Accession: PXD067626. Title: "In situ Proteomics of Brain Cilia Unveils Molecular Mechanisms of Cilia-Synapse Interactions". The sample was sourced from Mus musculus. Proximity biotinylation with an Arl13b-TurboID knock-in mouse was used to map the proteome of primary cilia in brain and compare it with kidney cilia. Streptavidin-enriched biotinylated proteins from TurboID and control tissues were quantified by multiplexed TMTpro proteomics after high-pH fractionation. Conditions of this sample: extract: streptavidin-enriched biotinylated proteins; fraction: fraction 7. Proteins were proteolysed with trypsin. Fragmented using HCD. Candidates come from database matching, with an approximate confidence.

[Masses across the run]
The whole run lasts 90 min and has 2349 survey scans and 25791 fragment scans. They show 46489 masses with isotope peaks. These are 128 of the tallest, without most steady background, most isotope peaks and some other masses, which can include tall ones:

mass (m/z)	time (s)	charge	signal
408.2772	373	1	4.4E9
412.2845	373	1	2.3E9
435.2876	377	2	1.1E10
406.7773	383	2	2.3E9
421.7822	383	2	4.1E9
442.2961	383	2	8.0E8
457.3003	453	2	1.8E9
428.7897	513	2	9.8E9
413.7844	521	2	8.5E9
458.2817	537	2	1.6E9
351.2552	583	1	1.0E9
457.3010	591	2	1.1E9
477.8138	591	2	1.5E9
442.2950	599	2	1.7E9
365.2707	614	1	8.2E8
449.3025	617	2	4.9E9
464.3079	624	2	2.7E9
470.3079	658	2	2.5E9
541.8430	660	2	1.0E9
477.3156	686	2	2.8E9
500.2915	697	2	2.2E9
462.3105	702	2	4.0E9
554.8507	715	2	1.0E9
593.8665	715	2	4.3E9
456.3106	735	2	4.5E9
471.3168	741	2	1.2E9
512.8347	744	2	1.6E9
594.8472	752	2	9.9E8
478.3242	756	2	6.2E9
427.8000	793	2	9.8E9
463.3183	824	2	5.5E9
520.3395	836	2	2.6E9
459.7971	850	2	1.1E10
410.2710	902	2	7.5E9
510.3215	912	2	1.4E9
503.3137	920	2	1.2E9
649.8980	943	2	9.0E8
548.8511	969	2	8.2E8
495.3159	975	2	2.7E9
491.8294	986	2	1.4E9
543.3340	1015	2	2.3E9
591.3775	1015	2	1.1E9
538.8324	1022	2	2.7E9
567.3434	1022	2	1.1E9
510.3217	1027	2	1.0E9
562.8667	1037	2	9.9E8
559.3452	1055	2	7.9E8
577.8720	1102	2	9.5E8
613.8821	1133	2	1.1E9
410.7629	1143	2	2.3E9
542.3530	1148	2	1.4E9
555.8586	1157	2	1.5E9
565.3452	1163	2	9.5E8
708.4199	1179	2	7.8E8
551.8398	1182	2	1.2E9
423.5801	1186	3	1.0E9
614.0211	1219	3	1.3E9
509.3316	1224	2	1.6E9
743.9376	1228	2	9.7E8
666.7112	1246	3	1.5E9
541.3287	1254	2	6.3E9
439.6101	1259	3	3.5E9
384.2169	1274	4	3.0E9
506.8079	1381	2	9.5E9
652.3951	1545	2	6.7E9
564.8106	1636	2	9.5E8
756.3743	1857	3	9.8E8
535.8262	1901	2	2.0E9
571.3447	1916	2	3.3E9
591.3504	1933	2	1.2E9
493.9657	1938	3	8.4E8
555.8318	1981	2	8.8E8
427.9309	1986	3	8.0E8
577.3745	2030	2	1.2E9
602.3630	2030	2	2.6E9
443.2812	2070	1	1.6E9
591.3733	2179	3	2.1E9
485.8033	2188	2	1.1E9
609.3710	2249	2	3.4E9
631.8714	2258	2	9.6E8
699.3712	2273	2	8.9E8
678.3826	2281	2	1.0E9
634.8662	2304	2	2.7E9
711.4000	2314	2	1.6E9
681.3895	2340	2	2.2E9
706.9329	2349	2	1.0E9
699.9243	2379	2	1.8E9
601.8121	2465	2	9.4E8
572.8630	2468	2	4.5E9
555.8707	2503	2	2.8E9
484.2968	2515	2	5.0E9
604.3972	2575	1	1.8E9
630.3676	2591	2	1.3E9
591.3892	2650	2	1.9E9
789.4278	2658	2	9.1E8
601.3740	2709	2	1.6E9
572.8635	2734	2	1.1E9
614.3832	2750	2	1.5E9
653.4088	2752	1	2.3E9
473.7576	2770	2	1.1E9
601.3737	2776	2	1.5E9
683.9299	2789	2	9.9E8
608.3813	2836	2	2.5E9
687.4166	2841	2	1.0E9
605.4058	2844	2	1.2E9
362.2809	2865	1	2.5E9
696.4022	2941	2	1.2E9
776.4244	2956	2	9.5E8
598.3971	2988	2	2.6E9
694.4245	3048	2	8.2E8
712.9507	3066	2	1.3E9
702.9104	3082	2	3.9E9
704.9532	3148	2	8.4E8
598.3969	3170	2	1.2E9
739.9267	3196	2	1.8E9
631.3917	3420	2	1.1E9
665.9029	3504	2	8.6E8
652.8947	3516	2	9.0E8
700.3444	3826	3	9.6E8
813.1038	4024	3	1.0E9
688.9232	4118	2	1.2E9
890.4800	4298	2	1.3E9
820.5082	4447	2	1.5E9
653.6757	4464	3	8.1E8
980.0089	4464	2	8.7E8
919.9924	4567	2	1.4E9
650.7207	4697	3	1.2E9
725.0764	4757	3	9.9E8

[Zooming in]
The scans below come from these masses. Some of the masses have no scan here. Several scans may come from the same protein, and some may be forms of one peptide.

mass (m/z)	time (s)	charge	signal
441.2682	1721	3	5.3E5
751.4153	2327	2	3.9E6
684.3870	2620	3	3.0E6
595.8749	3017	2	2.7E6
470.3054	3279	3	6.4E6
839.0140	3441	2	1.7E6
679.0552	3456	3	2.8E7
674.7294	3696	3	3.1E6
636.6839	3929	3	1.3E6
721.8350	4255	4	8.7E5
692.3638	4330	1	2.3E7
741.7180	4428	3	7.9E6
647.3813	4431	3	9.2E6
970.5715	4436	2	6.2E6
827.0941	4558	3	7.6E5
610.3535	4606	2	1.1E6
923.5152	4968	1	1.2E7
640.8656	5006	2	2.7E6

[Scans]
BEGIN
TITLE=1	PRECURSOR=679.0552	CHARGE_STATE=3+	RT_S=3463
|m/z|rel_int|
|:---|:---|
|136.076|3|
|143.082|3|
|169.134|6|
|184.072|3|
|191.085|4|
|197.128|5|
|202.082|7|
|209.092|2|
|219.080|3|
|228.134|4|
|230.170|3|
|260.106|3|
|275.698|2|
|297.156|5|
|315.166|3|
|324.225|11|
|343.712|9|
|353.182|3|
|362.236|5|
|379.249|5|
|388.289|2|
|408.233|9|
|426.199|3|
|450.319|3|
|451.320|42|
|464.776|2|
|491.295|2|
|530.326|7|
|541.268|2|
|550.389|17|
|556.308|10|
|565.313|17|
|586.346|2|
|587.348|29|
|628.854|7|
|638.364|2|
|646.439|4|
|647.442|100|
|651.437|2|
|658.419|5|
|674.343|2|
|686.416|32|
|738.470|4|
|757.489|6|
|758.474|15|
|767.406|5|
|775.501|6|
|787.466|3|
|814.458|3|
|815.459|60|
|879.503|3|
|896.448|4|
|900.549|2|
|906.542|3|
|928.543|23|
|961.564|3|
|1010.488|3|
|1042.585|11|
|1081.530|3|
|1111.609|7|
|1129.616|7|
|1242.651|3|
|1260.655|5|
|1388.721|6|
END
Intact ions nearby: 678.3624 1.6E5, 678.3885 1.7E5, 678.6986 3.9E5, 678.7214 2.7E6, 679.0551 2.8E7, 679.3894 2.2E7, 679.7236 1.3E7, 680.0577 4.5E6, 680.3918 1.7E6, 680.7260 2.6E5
Peptide: (tmtpro)-GPAGVELNSMQPVK(tmtpro)
Probability: 99%
Protein: Solute carrier family 2, facilitated glucose transporter member 3 (Slc2a3, P32037)
Assigned peaks: {"647.442": "y(3)+", "815.459": "b(6)+", "451.320": "y(1)+", "686.416": "b(5)+", "587.348": "b(4)+", "928.543": "b(7)+", "550.389": "y(2)+", "758.474": "y(4)-NH3+", "1042.585": "b(8)+", "324.225": "y(3)++", "202.082": "internal NS", "530.326": "b(3)+", "1129.616": "b(9)+", "1111.609": "b(9)-H2O+", "775.501": "y(4)+", "169.134": "internal PV-CO", "1388.721": "b(11)+", "757.489": "y(4)-H2O+", "297.156": "internal LNS-H2O", "1260.655": "b(10)+", "362.236": "b(1)+", "658.419": "a(5)+", "197.128": "internal PV", "228.134": "internal LN", "191.085": "internal SM-CO", "1242.651": "b(10)-H2O+", "787.466": "a(6)+", "219.080": "internal SM", "906.542": "y(5)+", "315.166": "internal LNS", "184.072": "internal NS-H2O", "260.106": "internal MQ", "900.549": "a(7)+", "275.698": "y(2)++"}

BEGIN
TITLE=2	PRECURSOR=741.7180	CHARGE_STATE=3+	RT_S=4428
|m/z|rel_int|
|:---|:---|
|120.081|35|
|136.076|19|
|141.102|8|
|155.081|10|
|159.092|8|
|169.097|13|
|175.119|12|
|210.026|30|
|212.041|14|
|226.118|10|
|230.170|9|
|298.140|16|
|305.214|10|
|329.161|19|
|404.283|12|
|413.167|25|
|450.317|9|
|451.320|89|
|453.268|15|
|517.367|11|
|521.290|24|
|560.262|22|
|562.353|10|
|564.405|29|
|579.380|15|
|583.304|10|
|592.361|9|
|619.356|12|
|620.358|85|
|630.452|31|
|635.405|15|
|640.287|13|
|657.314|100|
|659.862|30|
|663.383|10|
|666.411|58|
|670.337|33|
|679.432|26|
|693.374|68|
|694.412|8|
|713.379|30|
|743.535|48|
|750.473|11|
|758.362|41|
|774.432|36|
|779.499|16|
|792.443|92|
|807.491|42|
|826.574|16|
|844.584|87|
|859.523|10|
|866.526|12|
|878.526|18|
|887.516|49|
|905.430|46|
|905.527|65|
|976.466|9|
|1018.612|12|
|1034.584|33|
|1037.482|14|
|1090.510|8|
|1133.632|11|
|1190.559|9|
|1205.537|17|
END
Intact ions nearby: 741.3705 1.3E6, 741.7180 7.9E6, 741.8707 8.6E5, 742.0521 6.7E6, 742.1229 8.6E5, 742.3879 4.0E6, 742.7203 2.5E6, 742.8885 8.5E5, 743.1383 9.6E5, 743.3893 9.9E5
Peptide: (tmtpro)-SVSDVLLDNAFTPPC(cam)QR
Probability: 98%
Protein: Acetyl-CoA carboxylase 1 (Acaca, Q5SWU9)
Assigned peaks: {"657.314": "y(5)+", "792.443": "b(5)+", "693.374": "b(4)+", "905.527": "b(6)+", "887.516": "b(6)-H2O+", "905.430": "y(7)+", "758.362": "y(6)+", "774.432": "b(5)-H2O+", "120.081": "imm F", "560.262": "y(4)+", "329.161": "y(5)++", "1205.537": "y(10)+", "640.287": "y(5)-NH3+", "1018.612": "b(7)+", "175.119": "y(1)+", "1133.632": "b(8)+", "305.214": "tag ion", "976.466": "y(8)+", "1090.510": "y(9)+"}

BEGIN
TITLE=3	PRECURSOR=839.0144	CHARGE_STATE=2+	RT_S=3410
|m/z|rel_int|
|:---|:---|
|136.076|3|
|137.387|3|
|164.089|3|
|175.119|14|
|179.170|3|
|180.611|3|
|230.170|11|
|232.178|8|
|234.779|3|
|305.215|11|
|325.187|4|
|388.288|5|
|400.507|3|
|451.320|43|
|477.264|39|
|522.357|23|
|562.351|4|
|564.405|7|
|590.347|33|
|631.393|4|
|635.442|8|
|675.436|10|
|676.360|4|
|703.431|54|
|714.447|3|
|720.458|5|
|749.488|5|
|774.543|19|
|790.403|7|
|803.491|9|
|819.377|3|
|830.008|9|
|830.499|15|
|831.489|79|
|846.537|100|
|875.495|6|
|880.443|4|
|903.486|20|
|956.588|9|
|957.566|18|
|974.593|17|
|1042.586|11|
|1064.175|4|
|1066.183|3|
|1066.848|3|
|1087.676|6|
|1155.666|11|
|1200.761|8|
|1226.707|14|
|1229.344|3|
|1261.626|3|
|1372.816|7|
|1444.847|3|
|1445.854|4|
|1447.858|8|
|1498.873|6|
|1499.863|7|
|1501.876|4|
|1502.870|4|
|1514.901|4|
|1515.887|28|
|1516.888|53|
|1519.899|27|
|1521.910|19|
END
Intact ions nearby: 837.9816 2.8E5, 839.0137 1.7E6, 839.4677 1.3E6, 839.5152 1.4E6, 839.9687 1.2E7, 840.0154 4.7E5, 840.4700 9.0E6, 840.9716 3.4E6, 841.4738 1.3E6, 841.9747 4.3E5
Peptide: (tmtpro)-GDLIQPNLAK(tmtpro)
Probability: 99%
Protein: Divergent protein kinase domain 1B (Dipk1b, Q99ML4)
Assigned peaks: {"846.537": "y(5)+", "831.489": "b(5)+", "703.431": "b(4)+", "451.320": "y(1)+", "477.264": "b(2)+", "590.347": "b(3)+", "522.357": "y(2)+", "957.566": "y(6)-NH3+", "974.593": "y(6)+", "830.499": "precursor-NH3++", "1226.707": "b(9)+", "1155.666": "b(8)+", "305.215": "tag ion", "1042.586": "b(7)+", "675.436": "a(4)+", "830.008": "precursor-H2O++", "803.491": "a(5)+", "635.442": "y(3)+", "1200.761": "y(8)+", "1087.676": "y(7)+", "749.488": "y(4)+", "562.351": "a(3)+", "325.187": "internal PNL"}

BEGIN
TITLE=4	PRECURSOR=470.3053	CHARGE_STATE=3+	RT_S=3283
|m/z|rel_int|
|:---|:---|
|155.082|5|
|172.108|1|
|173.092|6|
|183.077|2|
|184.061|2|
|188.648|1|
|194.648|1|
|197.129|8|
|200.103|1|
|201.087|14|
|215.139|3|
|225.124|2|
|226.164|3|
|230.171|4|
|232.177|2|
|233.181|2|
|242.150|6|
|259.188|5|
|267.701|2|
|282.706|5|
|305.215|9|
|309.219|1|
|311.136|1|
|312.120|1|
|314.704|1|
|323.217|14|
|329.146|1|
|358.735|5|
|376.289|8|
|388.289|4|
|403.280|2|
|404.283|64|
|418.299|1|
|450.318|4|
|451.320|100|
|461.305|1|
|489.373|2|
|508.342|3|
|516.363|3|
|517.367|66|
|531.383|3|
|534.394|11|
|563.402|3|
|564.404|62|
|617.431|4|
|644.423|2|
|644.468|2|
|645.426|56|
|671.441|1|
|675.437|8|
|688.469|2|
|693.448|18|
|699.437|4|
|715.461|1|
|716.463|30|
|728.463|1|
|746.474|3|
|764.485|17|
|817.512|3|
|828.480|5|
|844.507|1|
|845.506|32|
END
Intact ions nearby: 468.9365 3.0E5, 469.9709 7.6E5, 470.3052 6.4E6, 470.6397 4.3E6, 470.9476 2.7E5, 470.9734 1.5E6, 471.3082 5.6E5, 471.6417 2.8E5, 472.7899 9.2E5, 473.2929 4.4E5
Peptide: (tmtpro)-VLQAELK(tmtpro)
Probability: 99%
Protein: Acetyl-CoA carboxylase 1 (Acaca, Q5SWU9)
Assigned peaks: {"451.320": "y(1)+", "517.367": "b(2)+", "404.283": "b(1)+", "564.404": "y(2)+", "645.426": "b(3)+", "845.506": "b(5)+", "716.463": "b(4)+", "693.448": "y(3)+", "764.485": "y(4)+", "201.087": "internal AE", "305.215": "tag ion", "376.289": "a(1)+", "675.437": "y(3)-H2O+", "242.150": "internal LQ", "173.092": "internal AE-CO", "828.480": "b(5)-NH3+", "282.706": "y(2)++", "617.431": "a(3)+", "699.437": "b(4)-NH3+", "817.512": "a(5)+", "226.164": "y(1)++", "746.474": "y(4)-H2O+", "183.077": "internal AE-H2O", "688.469": "a(4)+", "489.373": "a(2)+", "200.103": "internal QA", "329.146": "internal QAE", "311.136": "internal QAE-H2O", "172.108": "internal QA-CO"}

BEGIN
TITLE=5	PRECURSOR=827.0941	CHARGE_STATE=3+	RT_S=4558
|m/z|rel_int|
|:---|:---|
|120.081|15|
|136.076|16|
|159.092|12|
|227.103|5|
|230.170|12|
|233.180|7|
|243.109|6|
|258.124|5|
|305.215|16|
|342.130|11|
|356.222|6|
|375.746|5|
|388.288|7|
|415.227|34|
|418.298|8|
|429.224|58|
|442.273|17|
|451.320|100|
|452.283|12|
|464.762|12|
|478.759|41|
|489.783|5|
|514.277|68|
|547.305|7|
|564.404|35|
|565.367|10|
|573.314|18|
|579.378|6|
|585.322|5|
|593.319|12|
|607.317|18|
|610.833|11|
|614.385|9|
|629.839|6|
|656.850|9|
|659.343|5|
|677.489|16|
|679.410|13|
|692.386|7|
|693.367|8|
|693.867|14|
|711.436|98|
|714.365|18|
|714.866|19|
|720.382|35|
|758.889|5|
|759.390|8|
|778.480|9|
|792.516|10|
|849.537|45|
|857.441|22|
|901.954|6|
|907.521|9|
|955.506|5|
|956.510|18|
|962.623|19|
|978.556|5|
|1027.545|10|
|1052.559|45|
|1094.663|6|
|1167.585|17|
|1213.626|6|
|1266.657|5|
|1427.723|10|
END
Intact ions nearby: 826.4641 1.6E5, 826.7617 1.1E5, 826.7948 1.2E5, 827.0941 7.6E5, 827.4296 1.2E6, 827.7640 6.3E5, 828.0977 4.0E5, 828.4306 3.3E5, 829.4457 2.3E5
Peptide: (tmtpro)-HMFHVAWVDPEDPYK(tmtpro)
Probability: 99%
Protein: Acetyl-CoA carboxylase 1 (Acaca, Q5SWU9)
Assigned peaks: {"451.320": "y(1)+", "711.436": "y(3)+", "514.277": "b(6)++", "429.224": "b(4)++", "1052.559": "y(6)+", "478.759": "b(5)++", "720.382": "b(3)+", "857.441": "b(4)+", "714.866": "b(9)++ 13C", "573.314": "b(2)+", "607.317": "b(7)++", "956.510": "b(5)+", "714.365": "b(9)++", "442.273": "b(1)+", "1167.585": "y(7)+", "136.076": "imm Y", "305.215": "tag ion", "120.081": "imm F", "159.092": "imm W", "342.130": "internal DPE", "1427.723": "b(9)+", "1027.545": "b(6)+", "614.385": "y(2)+", "656.850": "b(8)++", "692.386": "a(3)+", "356.222": "y(3)++", "1213.626": "b(7)+", "955.506": "y(5)+", "1266.657": "y(8)+", "258.124": "internal AW", "227.103": "internal PE"}

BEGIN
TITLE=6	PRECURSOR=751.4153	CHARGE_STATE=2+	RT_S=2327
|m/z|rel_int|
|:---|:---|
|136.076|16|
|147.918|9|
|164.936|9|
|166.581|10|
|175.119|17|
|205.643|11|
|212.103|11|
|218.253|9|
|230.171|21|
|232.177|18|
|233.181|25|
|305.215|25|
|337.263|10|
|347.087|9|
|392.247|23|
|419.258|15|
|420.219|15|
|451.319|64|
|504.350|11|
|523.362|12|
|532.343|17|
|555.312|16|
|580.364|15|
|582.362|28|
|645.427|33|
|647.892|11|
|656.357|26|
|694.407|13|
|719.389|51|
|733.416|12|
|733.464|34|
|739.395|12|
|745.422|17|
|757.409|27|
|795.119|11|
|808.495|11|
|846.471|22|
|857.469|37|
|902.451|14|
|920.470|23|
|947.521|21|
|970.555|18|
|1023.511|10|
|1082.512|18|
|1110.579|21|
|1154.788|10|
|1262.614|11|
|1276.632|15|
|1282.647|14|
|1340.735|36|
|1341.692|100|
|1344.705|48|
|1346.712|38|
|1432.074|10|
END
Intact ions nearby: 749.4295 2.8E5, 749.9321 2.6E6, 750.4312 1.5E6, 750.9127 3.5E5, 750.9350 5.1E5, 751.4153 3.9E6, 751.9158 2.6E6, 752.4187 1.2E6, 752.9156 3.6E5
Peptide: (tmtpro)-SYTTYMK(tmtpro)
Probability: 99%
Protein: Acetyl-CoA carboxylase 1 (Acaca, Q5SWU9) (or a close relative)
Assigned peaks: {"451.319": "y(1)+", "582.362": "y(2)+", "757.409": "b(4)+", "656.357": "b(3)+", "305.215": "tag ion", "392.247": "b(1)+", "920.470": "b(5)+", "846.471": "y(4)+", "947.521": "y(5)+", "1110.579": "y(6)+", "745.422": "y(3)+", "136.076": "imm Y", "555.312": "b(2)+", "902.451": "b(5)-H2O+", "739.395": "b(4)-H2O+"}

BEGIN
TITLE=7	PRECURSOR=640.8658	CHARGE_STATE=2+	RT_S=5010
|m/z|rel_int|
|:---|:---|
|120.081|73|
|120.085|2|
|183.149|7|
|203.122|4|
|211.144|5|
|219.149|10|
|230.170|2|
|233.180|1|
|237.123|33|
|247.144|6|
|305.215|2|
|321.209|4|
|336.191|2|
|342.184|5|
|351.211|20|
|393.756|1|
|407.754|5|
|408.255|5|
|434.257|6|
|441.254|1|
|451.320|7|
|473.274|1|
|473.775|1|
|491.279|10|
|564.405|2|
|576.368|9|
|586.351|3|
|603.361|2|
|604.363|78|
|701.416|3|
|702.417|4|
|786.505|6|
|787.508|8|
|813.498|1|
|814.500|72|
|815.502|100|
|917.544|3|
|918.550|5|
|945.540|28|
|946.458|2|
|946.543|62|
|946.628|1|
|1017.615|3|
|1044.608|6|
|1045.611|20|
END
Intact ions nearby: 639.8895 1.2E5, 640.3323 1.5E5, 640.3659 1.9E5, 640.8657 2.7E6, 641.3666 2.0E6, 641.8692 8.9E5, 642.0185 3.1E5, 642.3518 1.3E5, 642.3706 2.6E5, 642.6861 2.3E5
Peptide: (tmtpro)-EGLPLMVFA
Probability: 99%
Protein: Acetyl-CoA carboxylase 1 (Acaca, Q5SWU9)
Assigned peaks: {"604.363": "b(3)+", "120.081": "imm F", "814.500": "b(5)+", "237.123": "y(2)+", "945.540": "b(6)+", "219.149": "internal VF-CO", "491.279": "b(2)+", "576.368": "a(3)+", "183.149": "internal LP-CO", "247.144": "internal VF", "1044.608": "b(7)+", "434.257": "b(1)+", "786.505": "a(5)+", "211.144": "internal LP", "342.184": "internal PLM", "917.544": "a(6)+", "586.351": "b(3)-H2O+", "701.416": "b(4)+", "336.191": "y(3)+", "305.215": "tag ion", "441.254": "internal PLMV"}

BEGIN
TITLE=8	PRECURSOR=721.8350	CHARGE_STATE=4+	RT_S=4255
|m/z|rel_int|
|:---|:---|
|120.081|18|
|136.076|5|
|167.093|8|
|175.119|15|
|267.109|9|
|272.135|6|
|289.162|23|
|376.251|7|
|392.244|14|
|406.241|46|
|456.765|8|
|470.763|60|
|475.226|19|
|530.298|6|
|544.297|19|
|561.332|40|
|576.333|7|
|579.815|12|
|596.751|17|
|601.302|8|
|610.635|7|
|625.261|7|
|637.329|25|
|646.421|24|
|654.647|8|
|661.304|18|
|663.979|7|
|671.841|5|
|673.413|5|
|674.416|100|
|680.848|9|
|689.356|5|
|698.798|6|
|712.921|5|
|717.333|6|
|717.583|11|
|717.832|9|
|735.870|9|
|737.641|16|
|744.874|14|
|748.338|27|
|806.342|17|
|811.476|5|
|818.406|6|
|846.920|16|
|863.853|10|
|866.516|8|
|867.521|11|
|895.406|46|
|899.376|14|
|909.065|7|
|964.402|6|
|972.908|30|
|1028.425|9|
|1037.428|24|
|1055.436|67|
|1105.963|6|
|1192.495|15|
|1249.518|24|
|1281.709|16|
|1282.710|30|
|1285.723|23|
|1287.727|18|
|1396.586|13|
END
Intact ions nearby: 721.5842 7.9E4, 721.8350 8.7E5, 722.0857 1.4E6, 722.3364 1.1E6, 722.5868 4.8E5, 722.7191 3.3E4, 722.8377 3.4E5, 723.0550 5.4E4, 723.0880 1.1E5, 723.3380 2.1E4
Peptide: (tmtpro)-AAGGLHEFADSQFGHC(cam)FSWGENR
Probability: 99%
Protein: Acetyl-CoA carboxylase 1 (Acaca, Q5SWU9) (or a close relative)
Assigned peaks: {"674.416": "b(5)+", "1055.436": "y(8)+", "470.763": "b(7)++", "895.406": "y(7)+", "406.241": "b(6)++", "561.332": "b(4)+", "972.908": "y(16)++", "748.338": "y(6)+", "637.329": "b(10)++", "1249.518": "y(10)+", "1037.428": "y(17)++", "646.421": "a(5)+", "289.162": "y(2)+", "475.226": "y(4)+", "544.297": "b(8)++", "120.081": "imm F", "661.304": "y(5)+", "596.751": "y(9)++", "806.342": "y(13)++", "846.920": "b(14)++", "737.641": "y(18)+++", "1192.495": "y(9)+", "175.119": "y(1)+", "899.376": "y(15)++", "744.874": "b(12)++", "1396.586": "y(11)+", "579.815": "b(9)++", "717.583": "precursor-NH3++++", "863.853": "y(14)++", "267.109": "internal HE", "1028.425": "y(17)-H2O++", "717.832": "precursor-NH3++++ 13C", "735.870": "b(12)-H2O++", "680.848": "b(11)++", "663.979": "b(16)+++", "625.261": "y(10)++", "610.635": "b(15)+++", "376.251": "b(1)+", "717.333": "precursor-H2O++++", "698.798": "y(11)++", "272.135": "y(2)-NH3+", "818.406": "b(13)++", "1105.963": "y(18)++", "964.402": "y(16)-NH3++", "671.841": "b(11)-H2O++", "811.476": "b(6)+"}

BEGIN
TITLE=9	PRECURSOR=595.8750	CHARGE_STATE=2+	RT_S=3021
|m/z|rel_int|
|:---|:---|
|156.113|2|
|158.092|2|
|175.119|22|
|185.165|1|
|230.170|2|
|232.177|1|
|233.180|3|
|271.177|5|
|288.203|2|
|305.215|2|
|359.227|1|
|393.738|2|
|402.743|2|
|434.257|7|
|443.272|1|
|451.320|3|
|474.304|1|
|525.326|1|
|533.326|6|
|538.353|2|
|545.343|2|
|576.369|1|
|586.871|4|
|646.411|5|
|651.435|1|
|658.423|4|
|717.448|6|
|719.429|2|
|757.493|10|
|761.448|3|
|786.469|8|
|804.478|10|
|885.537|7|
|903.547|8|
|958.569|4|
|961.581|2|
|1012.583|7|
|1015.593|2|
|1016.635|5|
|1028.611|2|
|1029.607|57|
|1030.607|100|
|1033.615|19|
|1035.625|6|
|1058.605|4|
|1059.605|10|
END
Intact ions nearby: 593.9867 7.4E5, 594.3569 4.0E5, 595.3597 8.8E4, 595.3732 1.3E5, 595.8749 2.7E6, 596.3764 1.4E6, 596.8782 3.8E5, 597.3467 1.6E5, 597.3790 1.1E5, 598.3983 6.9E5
Peptide: (tmtpro)-EVIASVIR
Probability: 99%
Protein: Proteasome activator complex subunit 4 (Psme4, Q5SSW2)
Assigned peaks: {"175.119": "y(1)+", "757.493": "y(7)+", "804.478": "b(5)+", "786.469": "b(5)-H2O+", "903.547": "b(6)+", "885.537": "b(6)-H2O+", "434.257": "b(1)+", "717.448": "b(4)+", "533.326": "b(2)+", "271.177": "y(2)-NH3+", "646.411": "b(3)+", "1016.635": "b(7)+", "586.871": "precursor-H2O++", "658.423": "y(6)+", "158.092": "y(1)-NH3+", "545.343": "y(5)+", "305.215": "tag ion", "288.203": "y(2)+", "474.304": "y(4)+"}

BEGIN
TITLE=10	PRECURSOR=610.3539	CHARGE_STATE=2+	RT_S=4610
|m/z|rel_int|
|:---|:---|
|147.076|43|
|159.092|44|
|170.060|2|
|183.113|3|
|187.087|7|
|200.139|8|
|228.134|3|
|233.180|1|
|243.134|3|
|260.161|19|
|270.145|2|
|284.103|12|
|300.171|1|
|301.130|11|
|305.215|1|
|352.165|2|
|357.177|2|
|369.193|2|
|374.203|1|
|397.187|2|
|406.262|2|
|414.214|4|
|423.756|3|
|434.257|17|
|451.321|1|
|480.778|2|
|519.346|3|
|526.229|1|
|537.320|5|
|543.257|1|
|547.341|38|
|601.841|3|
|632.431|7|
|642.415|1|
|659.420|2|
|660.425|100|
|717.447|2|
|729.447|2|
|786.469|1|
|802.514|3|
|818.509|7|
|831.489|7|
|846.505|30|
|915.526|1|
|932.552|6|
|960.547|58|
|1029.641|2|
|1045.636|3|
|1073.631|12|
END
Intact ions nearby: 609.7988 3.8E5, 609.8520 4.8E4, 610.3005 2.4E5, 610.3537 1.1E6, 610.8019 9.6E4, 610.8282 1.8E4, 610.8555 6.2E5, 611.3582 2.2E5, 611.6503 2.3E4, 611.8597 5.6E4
Peptide: (tmtpro)-ELLWNLQ
Probability: 99%
Protein: Proteasome activator complex subunit 4 (Psme4, Q5SSW2)
Assigned peaks: {"660.425": "b(3)+", "960.547": "b(5)+", "159.092": "imm W", "147.076": "y(1)+", "547.341": "b(2)+", "846.505": "b(4)+", "260.161": "y(2)+", "434.257": "b(1)+", "1073.631": "b(6)+", "301.130": "internal WN", "200.139": "internal NL-CO", "632.431": "a(3)+", "818.509": "a(4)+", "932.552": "a(5)+", "414.214": "internal LWN", "601.841": "precursor-NH3++", "228.134": "internal NL", "519.346": "a(2)+", "243.134": "y(2)-NH3+", "1045.636": "a(6)+", "357.177": "y(3)-NH3+", "406.262": "a(1)+", "543.257": "y(4)-NH3+", "300.171": "internal LW", "305.215": "tag ion", "374.203": "y(3)+", "642.415": "b(3)-H2O+"}

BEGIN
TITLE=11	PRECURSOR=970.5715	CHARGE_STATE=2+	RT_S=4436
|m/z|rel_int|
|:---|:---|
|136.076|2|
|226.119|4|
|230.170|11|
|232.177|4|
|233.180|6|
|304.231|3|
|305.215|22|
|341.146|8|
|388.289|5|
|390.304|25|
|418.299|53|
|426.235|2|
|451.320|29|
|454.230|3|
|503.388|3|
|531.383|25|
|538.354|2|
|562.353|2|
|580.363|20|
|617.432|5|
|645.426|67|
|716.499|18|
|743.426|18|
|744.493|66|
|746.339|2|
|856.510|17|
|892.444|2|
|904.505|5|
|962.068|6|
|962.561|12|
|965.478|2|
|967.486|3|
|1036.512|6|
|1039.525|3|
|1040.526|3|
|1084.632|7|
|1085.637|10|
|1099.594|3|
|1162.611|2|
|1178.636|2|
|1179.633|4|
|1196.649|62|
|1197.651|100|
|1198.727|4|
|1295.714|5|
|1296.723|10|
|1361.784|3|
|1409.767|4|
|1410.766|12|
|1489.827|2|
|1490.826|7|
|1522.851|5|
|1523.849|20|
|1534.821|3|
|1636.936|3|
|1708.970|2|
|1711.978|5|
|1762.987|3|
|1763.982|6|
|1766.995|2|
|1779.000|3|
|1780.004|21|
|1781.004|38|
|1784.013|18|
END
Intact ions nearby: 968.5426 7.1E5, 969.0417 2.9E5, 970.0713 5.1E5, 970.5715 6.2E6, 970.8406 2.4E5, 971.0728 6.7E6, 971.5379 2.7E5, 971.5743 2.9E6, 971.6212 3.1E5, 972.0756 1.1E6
Peptide: (tmtpro)-ILNVPQDLYEK(tmtpro)
Probability: 99%
Protein: Acetyl-CoA carboxylase 1 (Acaca, Q5SWU9)
Assigned peaks: {"645.426": "b(3)+", "744.493": "b(4)+", "1196.649": "y(7)+", "418.299": "b(1)+", "451.320": "y(1)+", "531.383": "b(2)+", "390.304": "a(1)+", "305.215": "tag ion", "580.363": "y(2)+", "716.499": "a(4)+", "743.426": "y(3)+", "856.510": "y(4)+", "341.146": "internal PQD", "1084.632": "b(7)+", "1522.851": "y(10)+", "617.432": "a(3)+", "1295.714": "y(8)+", "226.119": "internal PQ", "1409.767": "y(9)+", "1179.633": "y(7)-NH3+", "1099.594": "y(6)+", "454.230": "internal PQDL", "503.388": "a(2)+", "1178.636": "y(7)-H2O+", "562.353": "y(2)-H2O+", "746.339": "internal PQDLYE", "1489.827": "b(10)+", "136.076": "imm Y"}

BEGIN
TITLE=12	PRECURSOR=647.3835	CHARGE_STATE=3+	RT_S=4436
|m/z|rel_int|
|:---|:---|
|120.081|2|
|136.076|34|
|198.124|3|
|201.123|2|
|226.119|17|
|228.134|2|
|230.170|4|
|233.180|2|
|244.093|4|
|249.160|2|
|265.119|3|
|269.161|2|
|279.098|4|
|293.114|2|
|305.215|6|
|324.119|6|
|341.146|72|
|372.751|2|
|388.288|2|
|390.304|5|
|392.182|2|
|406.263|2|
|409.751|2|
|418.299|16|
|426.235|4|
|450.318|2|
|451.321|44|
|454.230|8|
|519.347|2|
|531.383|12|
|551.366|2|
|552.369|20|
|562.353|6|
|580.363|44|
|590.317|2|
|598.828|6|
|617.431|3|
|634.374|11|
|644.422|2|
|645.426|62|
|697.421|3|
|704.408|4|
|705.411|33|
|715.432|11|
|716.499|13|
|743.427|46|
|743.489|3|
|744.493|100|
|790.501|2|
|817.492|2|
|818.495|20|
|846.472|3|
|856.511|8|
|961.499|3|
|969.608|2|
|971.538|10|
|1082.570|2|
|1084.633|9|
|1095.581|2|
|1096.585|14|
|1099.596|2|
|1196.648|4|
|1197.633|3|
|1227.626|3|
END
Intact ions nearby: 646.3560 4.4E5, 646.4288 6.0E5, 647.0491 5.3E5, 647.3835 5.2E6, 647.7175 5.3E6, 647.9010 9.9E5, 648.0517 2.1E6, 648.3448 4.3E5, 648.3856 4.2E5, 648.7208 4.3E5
The same neutral mass as scan 11, at another charge and at about the same time. Recurring here: that scan's b(4)+, b(7)+, y(1)+, y(2)+, y(3)+, y(4)+, y(6)+ and y(7)+.
Peptide: (tmtpro)-ILNVPQDLYEK(tmtpro)
Probability: 99%
Protein: Acetyl-CoA carboxylase 1 (Acaca, Q5SWU9)
Assigned peaks: {"744.493": "b(4)+", "341.146": "internal PQD", "645.426": "b(3)+", "743.427": "y(3)+", "451.321": "y(1)+", "580.363": "y(2)+", "136.076": "imm Y", "226.119": "internal PQ", "418.299": "b(1)+", "716.499": "a(4)+", "531.383": "b(2)+", "971.538": "y(5)+", "1084.633": "b(7)+", "856.511": "y(4)+", "454.230": "internal PQDL", "598.828": "y(7)++", "562.353": "y(2)-H2O+", "305.215": "tag ion", "390.304": "a(1)+", "1196.648": "y(7)+", "244.093": "internal QD", "198.124": "internal PQ-CO", "617.431": "a(3)+", "265.119": "internal YE-CO", "1099.596": "y(6)+", "590.317": "y(7)-NH3++", "293.114": "internal YE", "392.182": "internal DLY", "1082.570": "y(6)-NH3+", "969.608": "b(6)+", "228.134": "internal LN"}

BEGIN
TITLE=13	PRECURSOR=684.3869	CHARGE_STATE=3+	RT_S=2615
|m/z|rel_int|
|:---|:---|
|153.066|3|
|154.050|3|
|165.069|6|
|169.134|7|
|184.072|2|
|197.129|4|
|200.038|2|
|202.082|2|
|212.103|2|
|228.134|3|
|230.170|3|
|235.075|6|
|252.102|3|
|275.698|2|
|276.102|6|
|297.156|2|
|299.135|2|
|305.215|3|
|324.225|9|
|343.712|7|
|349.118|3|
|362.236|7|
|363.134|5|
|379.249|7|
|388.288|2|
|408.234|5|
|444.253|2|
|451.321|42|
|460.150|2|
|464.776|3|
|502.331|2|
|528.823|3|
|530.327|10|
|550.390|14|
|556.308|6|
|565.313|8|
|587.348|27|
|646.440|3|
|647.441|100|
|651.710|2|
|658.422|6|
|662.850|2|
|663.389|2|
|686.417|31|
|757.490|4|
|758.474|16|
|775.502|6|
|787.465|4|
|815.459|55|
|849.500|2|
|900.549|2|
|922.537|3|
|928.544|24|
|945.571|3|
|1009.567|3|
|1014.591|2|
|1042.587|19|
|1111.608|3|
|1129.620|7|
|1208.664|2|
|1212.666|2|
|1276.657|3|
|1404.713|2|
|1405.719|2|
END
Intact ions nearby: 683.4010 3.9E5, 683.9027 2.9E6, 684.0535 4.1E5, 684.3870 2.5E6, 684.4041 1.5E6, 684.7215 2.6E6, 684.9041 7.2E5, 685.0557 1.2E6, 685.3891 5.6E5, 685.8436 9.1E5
Relative to scan 1, the neutral mass is about 16.00 Da heavier. Shared peaks include scan 1's b(8)+, b(9)+, y(1)+, y(2)+, y(2)++, y(3)+, y(3)++ and y(4)+. Moved by the same mass: scan 1's b(10)+ to 1276.657, b(11)+ to 1404.713, y(5)+ to 922.537.
Peptide: (tmtpro)-GPAGVELNSM(ox)QPVK(tmtpro)
Probability: 99%
Protein: Solute carrier family 2, facilitated glucose transporter member 3 (Slc2a3, P32037)
Assigned peaks: {"647.441": "y(3)+", "815.459": "b(6)+", "451.321": "y(1)+", "686.417": "b(5)+", "587.348": "b(4)+", "928.544": "b(7)+", "1042.587": "b(8)+", "758.474": "y(4)-NH3+", "550.390": "y(2)+", "530.327": "b(3)+", "324.225": "y(3)++", "362.236": "b(1)+", "169.134": "internal PV-CO", "1129.620": "b(9)+", "658.422": "a(5)+", "276.102": "internal M(ox)Q", "235.075": "internal SM(ox)", "775.502": "y(4)+", "363.134": "internal SM(ox)Q", "757.490": "y(4)-H2O+", "197.129": "internal PV", "787.465": "a(6)+", "945.571": "y(6)-CH4SO+", "1111.608": "b(9)-H2O+", "305.215": "tag ion", "349.118": "internal NSM(ox)", "228.134": "internal LN", "1009.567": "y(6)+", "1276.657": "b(10)+", "922.537": "y(5)+", "900.549": "a(7)+", "202.082": "internal NS", "1405.719": "b(11)+ 13C", "1404.713": "b(11)+", "184.072": "internal NS-H2O", "1014.591": "a(8)+", "275.698": "y(2)++", "502.331": "a(3)+"}

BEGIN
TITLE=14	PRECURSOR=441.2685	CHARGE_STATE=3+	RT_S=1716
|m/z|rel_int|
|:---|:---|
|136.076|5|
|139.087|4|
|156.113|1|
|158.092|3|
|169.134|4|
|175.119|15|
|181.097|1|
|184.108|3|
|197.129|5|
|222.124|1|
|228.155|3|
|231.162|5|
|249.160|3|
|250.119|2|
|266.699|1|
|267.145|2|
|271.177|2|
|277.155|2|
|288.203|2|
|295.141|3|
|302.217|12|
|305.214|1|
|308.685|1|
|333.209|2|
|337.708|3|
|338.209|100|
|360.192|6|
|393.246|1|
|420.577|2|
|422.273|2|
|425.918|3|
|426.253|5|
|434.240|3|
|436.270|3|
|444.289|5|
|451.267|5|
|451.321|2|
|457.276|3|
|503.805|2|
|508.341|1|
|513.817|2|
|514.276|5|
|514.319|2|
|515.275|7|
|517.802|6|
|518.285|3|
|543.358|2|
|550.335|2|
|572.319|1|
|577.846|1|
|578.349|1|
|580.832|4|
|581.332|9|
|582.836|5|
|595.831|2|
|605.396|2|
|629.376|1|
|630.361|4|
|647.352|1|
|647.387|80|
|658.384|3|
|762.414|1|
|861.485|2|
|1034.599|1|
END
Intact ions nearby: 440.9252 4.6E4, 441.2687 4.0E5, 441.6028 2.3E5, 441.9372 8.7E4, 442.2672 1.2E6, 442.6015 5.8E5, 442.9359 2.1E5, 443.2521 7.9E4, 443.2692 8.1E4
Peptide: (tmtpro)-RVDPVYIR
Probability: 99%
Protein: Acetyl-CoA carboxylase 1 (Acaca, Q5SWU9)
Assigned peaks: {"338.209": "b(3)++", "647.387": "y(5)+", "175.119": "y(1)+", "360.192": "internal PVY", "517.802": "b(6)++", "136.076": "imm Y", "197.129": "internal PV", "451.267": "y(3)+", "231.162": "b(1)++", "630.361": "y(5)-NH3+", "169.134": "internal PV-CO", "434.240": "y(3)-NH3+", "436.270": "b(5)++", "658.384": "b(3)-NH3+", "249.160": "internal YI-CO", "158.092": "y(1)-NH3+", "271.177": "y(2)-NH3+", "550.335": "y(4)+", "543.358": "b(2)-NH3+", "277.155": "internal YI", "288.203": "y(2)+", "861.485": "y(7)+", "762.414": "y(6)+", "305.214": "tag ion", "1034.599": "b(6)+"}

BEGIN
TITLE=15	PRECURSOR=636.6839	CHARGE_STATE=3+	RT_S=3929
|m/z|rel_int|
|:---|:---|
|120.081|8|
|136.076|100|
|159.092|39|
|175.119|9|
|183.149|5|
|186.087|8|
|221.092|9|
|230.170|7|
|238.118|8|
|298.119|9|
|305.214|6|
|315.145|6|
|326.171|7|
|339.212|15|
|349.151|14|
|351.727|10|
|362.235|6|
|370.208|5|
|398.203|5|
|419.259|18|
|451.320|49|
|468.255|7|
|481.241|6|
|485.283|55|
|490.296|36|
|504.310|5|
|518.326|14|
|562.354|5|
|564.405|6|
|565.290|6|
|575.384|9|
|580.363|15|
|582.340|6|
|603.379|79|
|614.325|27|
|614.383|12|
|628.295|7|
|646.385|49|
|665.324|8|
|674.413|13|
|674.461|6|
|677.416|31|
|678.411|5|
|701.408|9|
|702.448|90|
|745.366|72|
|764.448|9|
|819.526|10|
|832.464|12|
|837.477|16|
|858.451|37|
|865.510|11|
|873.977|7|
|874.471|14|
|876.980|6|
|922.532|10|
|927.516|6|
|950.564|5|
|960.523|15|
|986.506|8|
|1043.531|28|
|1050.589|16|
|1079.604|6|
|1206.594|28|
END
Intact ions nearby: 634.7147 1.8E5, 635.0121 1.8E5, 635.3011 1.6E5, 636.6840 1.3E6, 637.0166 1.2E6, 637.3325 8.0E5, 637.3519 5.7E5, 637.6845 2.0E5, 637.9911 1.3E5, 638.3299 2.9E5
Peptide: (tmtpro)-GQLVYGQLMEPVNR
Probability: 99%
Protein: Protein FAM171B (Fam171b, Q14CH0)
Assigned peaks: {"136.076": "imm Y", "702.448": "b(4)+", "603.379": "b(3)+", "745.366": "y(6)+", "485.283": "y(4)+", "858.451": "y(7)+", "490.296": "b(2)+", "1043.531": "y(9)+", "1206.594": "y(10)+", "614.325": "y(5)+", "1050.589": "b(7)+", "349.151": "internal YGQ", "865.510": "b(5)+", "922.532": "b(6)+", "221.092": "internal YG", "575.384": "a(3)+", "175.119": "y(1)+", "186.087": "internal GQ", "986.506": "y(8)+", "468.255": "y(4)-NH3+", "326.171": "internal EPV", "362.235": "b(1)+", "305.214": "tag ion"}

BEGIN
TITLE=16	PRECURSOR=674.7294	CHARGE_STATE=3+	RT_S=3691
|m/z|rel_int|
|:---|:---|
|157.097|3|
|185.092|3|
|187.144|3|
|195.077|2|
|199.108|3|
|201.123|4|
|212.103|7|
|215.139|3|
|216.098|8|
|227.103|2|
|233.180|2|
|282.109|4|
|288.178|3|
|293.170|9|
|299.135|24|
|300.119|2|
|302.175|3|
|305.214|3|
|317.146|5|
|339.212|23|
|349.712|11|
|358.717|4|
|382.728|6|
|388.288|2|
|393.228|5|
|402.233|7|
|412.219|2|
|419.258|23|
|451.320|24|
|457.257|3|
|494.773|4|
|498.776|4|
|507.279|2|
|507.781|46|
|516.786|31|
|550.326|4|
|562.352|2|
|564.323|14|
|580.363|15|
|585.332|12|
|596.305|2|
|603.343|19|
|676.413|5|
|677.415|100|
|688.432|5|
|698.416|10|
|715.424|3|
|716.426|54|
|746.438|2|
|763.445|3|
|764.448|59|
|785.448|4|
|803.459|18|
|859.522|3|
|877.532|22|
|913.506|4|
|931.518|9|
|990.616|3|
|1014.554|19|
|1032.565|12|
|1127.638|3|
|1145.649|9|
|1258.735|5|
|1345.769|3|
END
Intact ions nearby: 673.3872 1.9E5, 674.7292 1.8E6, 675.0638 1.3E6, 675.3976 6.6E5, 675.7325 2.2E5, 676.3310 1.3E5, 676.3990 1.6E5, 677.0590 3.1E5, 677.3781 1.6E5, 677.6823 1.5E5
Peptide: (tmtpro)-NPSISQTLLSPEK(tmtpro)
Probability: 99%
Protein: Proteasome activator complex subunit 4 (Psme4, Q5SSW2)
Assigned peaks: {"677.415": "y(3)+", "764.448": "y(4)+", "716.426": "b(4)+", "299.135": "internal SQT-H2O", "451.320": "y(1)+", "419.258": "b(1)+", "339.212": "y(3)++", "877.532": "y(5)+", "603.343": "b(3)+", "1014.554": "b(7)-H2O+", "803.459": "b(5)+", "580.363": "y(2)+", "585.332": "b(3)-H2O+", "1032.565": "b(7)+", "698.416": "b(4)-H2O+", "1145.649": "b(8)+", "931.518": "b(6)+", "216.098": "internal SQ", "382.728": "y(4)++", "688.432": "a(4)+", "317.146": "internal SQT", "1258.735": "b(9)+", "785.448": "b(5)-H2O+", "201.123": "internal SI", "913.506": "b(6)-H2O+", "1127.638": "b(8)-H2O+", "185.092": "internal PS", "157.097": "internal PS-CO", "859.522": "y(5)-H2O+", "990.616": "y(6)+", "1345.769": "b(10)+", "305.214": "tag ion", "215.139": "internal TL", "187.144": "internal TL-CO", "199.108": "internal PE-CO", "227.103": "internal PE", "562.352": "y(2)-H2O+", "746.438": "y(4)-H2O+"}

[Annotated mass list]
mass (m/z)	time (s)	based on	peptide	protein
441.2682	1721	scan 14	(tmtpro)-RVDPVYIR	Acaca
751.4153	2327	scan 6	(tmtpro)-SYTTYMK(tmtpro)	Acaca (or a close relative)
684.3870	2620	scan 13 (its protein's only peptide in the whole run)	(tmtpro)-GPAGVELNSM(ox)QPVK(tmtpro)	Slc2a3 (rests on one peptide)
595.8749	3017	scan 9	(tmtpro)-EVIASVIR	Psme4
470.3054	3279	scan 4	(tmtpro)-VLQAELK(tmtpro)	Acaca
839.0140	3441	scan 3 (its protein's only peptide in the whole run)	(tmtpro)-GDLIQPNLAK(tmtpro)	Dipk1b (rests on one peptide)
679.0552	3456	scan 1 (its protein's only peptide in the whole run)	(tmtpro)-GPAGVELNSMQPVK(tmtpro)	Slc2a3 (rests on one peptide)
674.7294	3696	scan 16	(tmtpro)-NPSISQTLLSPEK(tmtpro)	Psme4
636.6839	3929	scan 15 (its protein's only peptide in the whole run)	(tmtpro)-GQLVYGQLMEPVNR	Fam171b (rests on one peptide)
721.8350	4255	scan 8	(tmtpro)-AAGGLHEFADSQFGHC(cam)FSWGENR	Acaca (or a close relative)
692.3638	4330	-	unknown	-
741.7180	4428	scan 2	(tmtpro)-SVSDVLLDNAFTPPC(cam)QR	Acaca
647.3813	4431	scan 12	(tmtpro)-ILNVPQDLYEK(tmtpro)	Acaca
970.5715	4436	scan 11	(tmtpro)-ILNVPQDLYEK(tmtpro)	Acaca
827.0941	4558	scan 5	(tmtpro)-HMFHVAWVDPEDPYK(tmtpro)	Acaca
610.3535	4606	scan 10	(tmtpro)-ELLWNLQ	Psme4
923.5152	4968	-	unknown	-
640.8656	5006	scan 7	(tmtpro)-EGLPLMVFA	Acaca

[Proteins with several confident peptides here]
- Scans 2, 4, 5, 6, 7, 8, 11, 12 and 14: 8 peptides of Acetyl-CoA carboxylase 1 (Acaca, Q5SWU9). These scans cover residues 277-287, 544-566, 721-727, 1215-1231, 1507-1513, 1731-1745, 2035-2043 and 2138-2145 of its 2345 residues. 2 of the peptides could also come from a close relative.
- Scans 9, 10 and 16: 3 peptides of Proteasome activator complex subunit 4 (Psme4, Q5SSW2). These scans cover residues 672-678, 866-873 and 1112-1124 of its 1843 residues.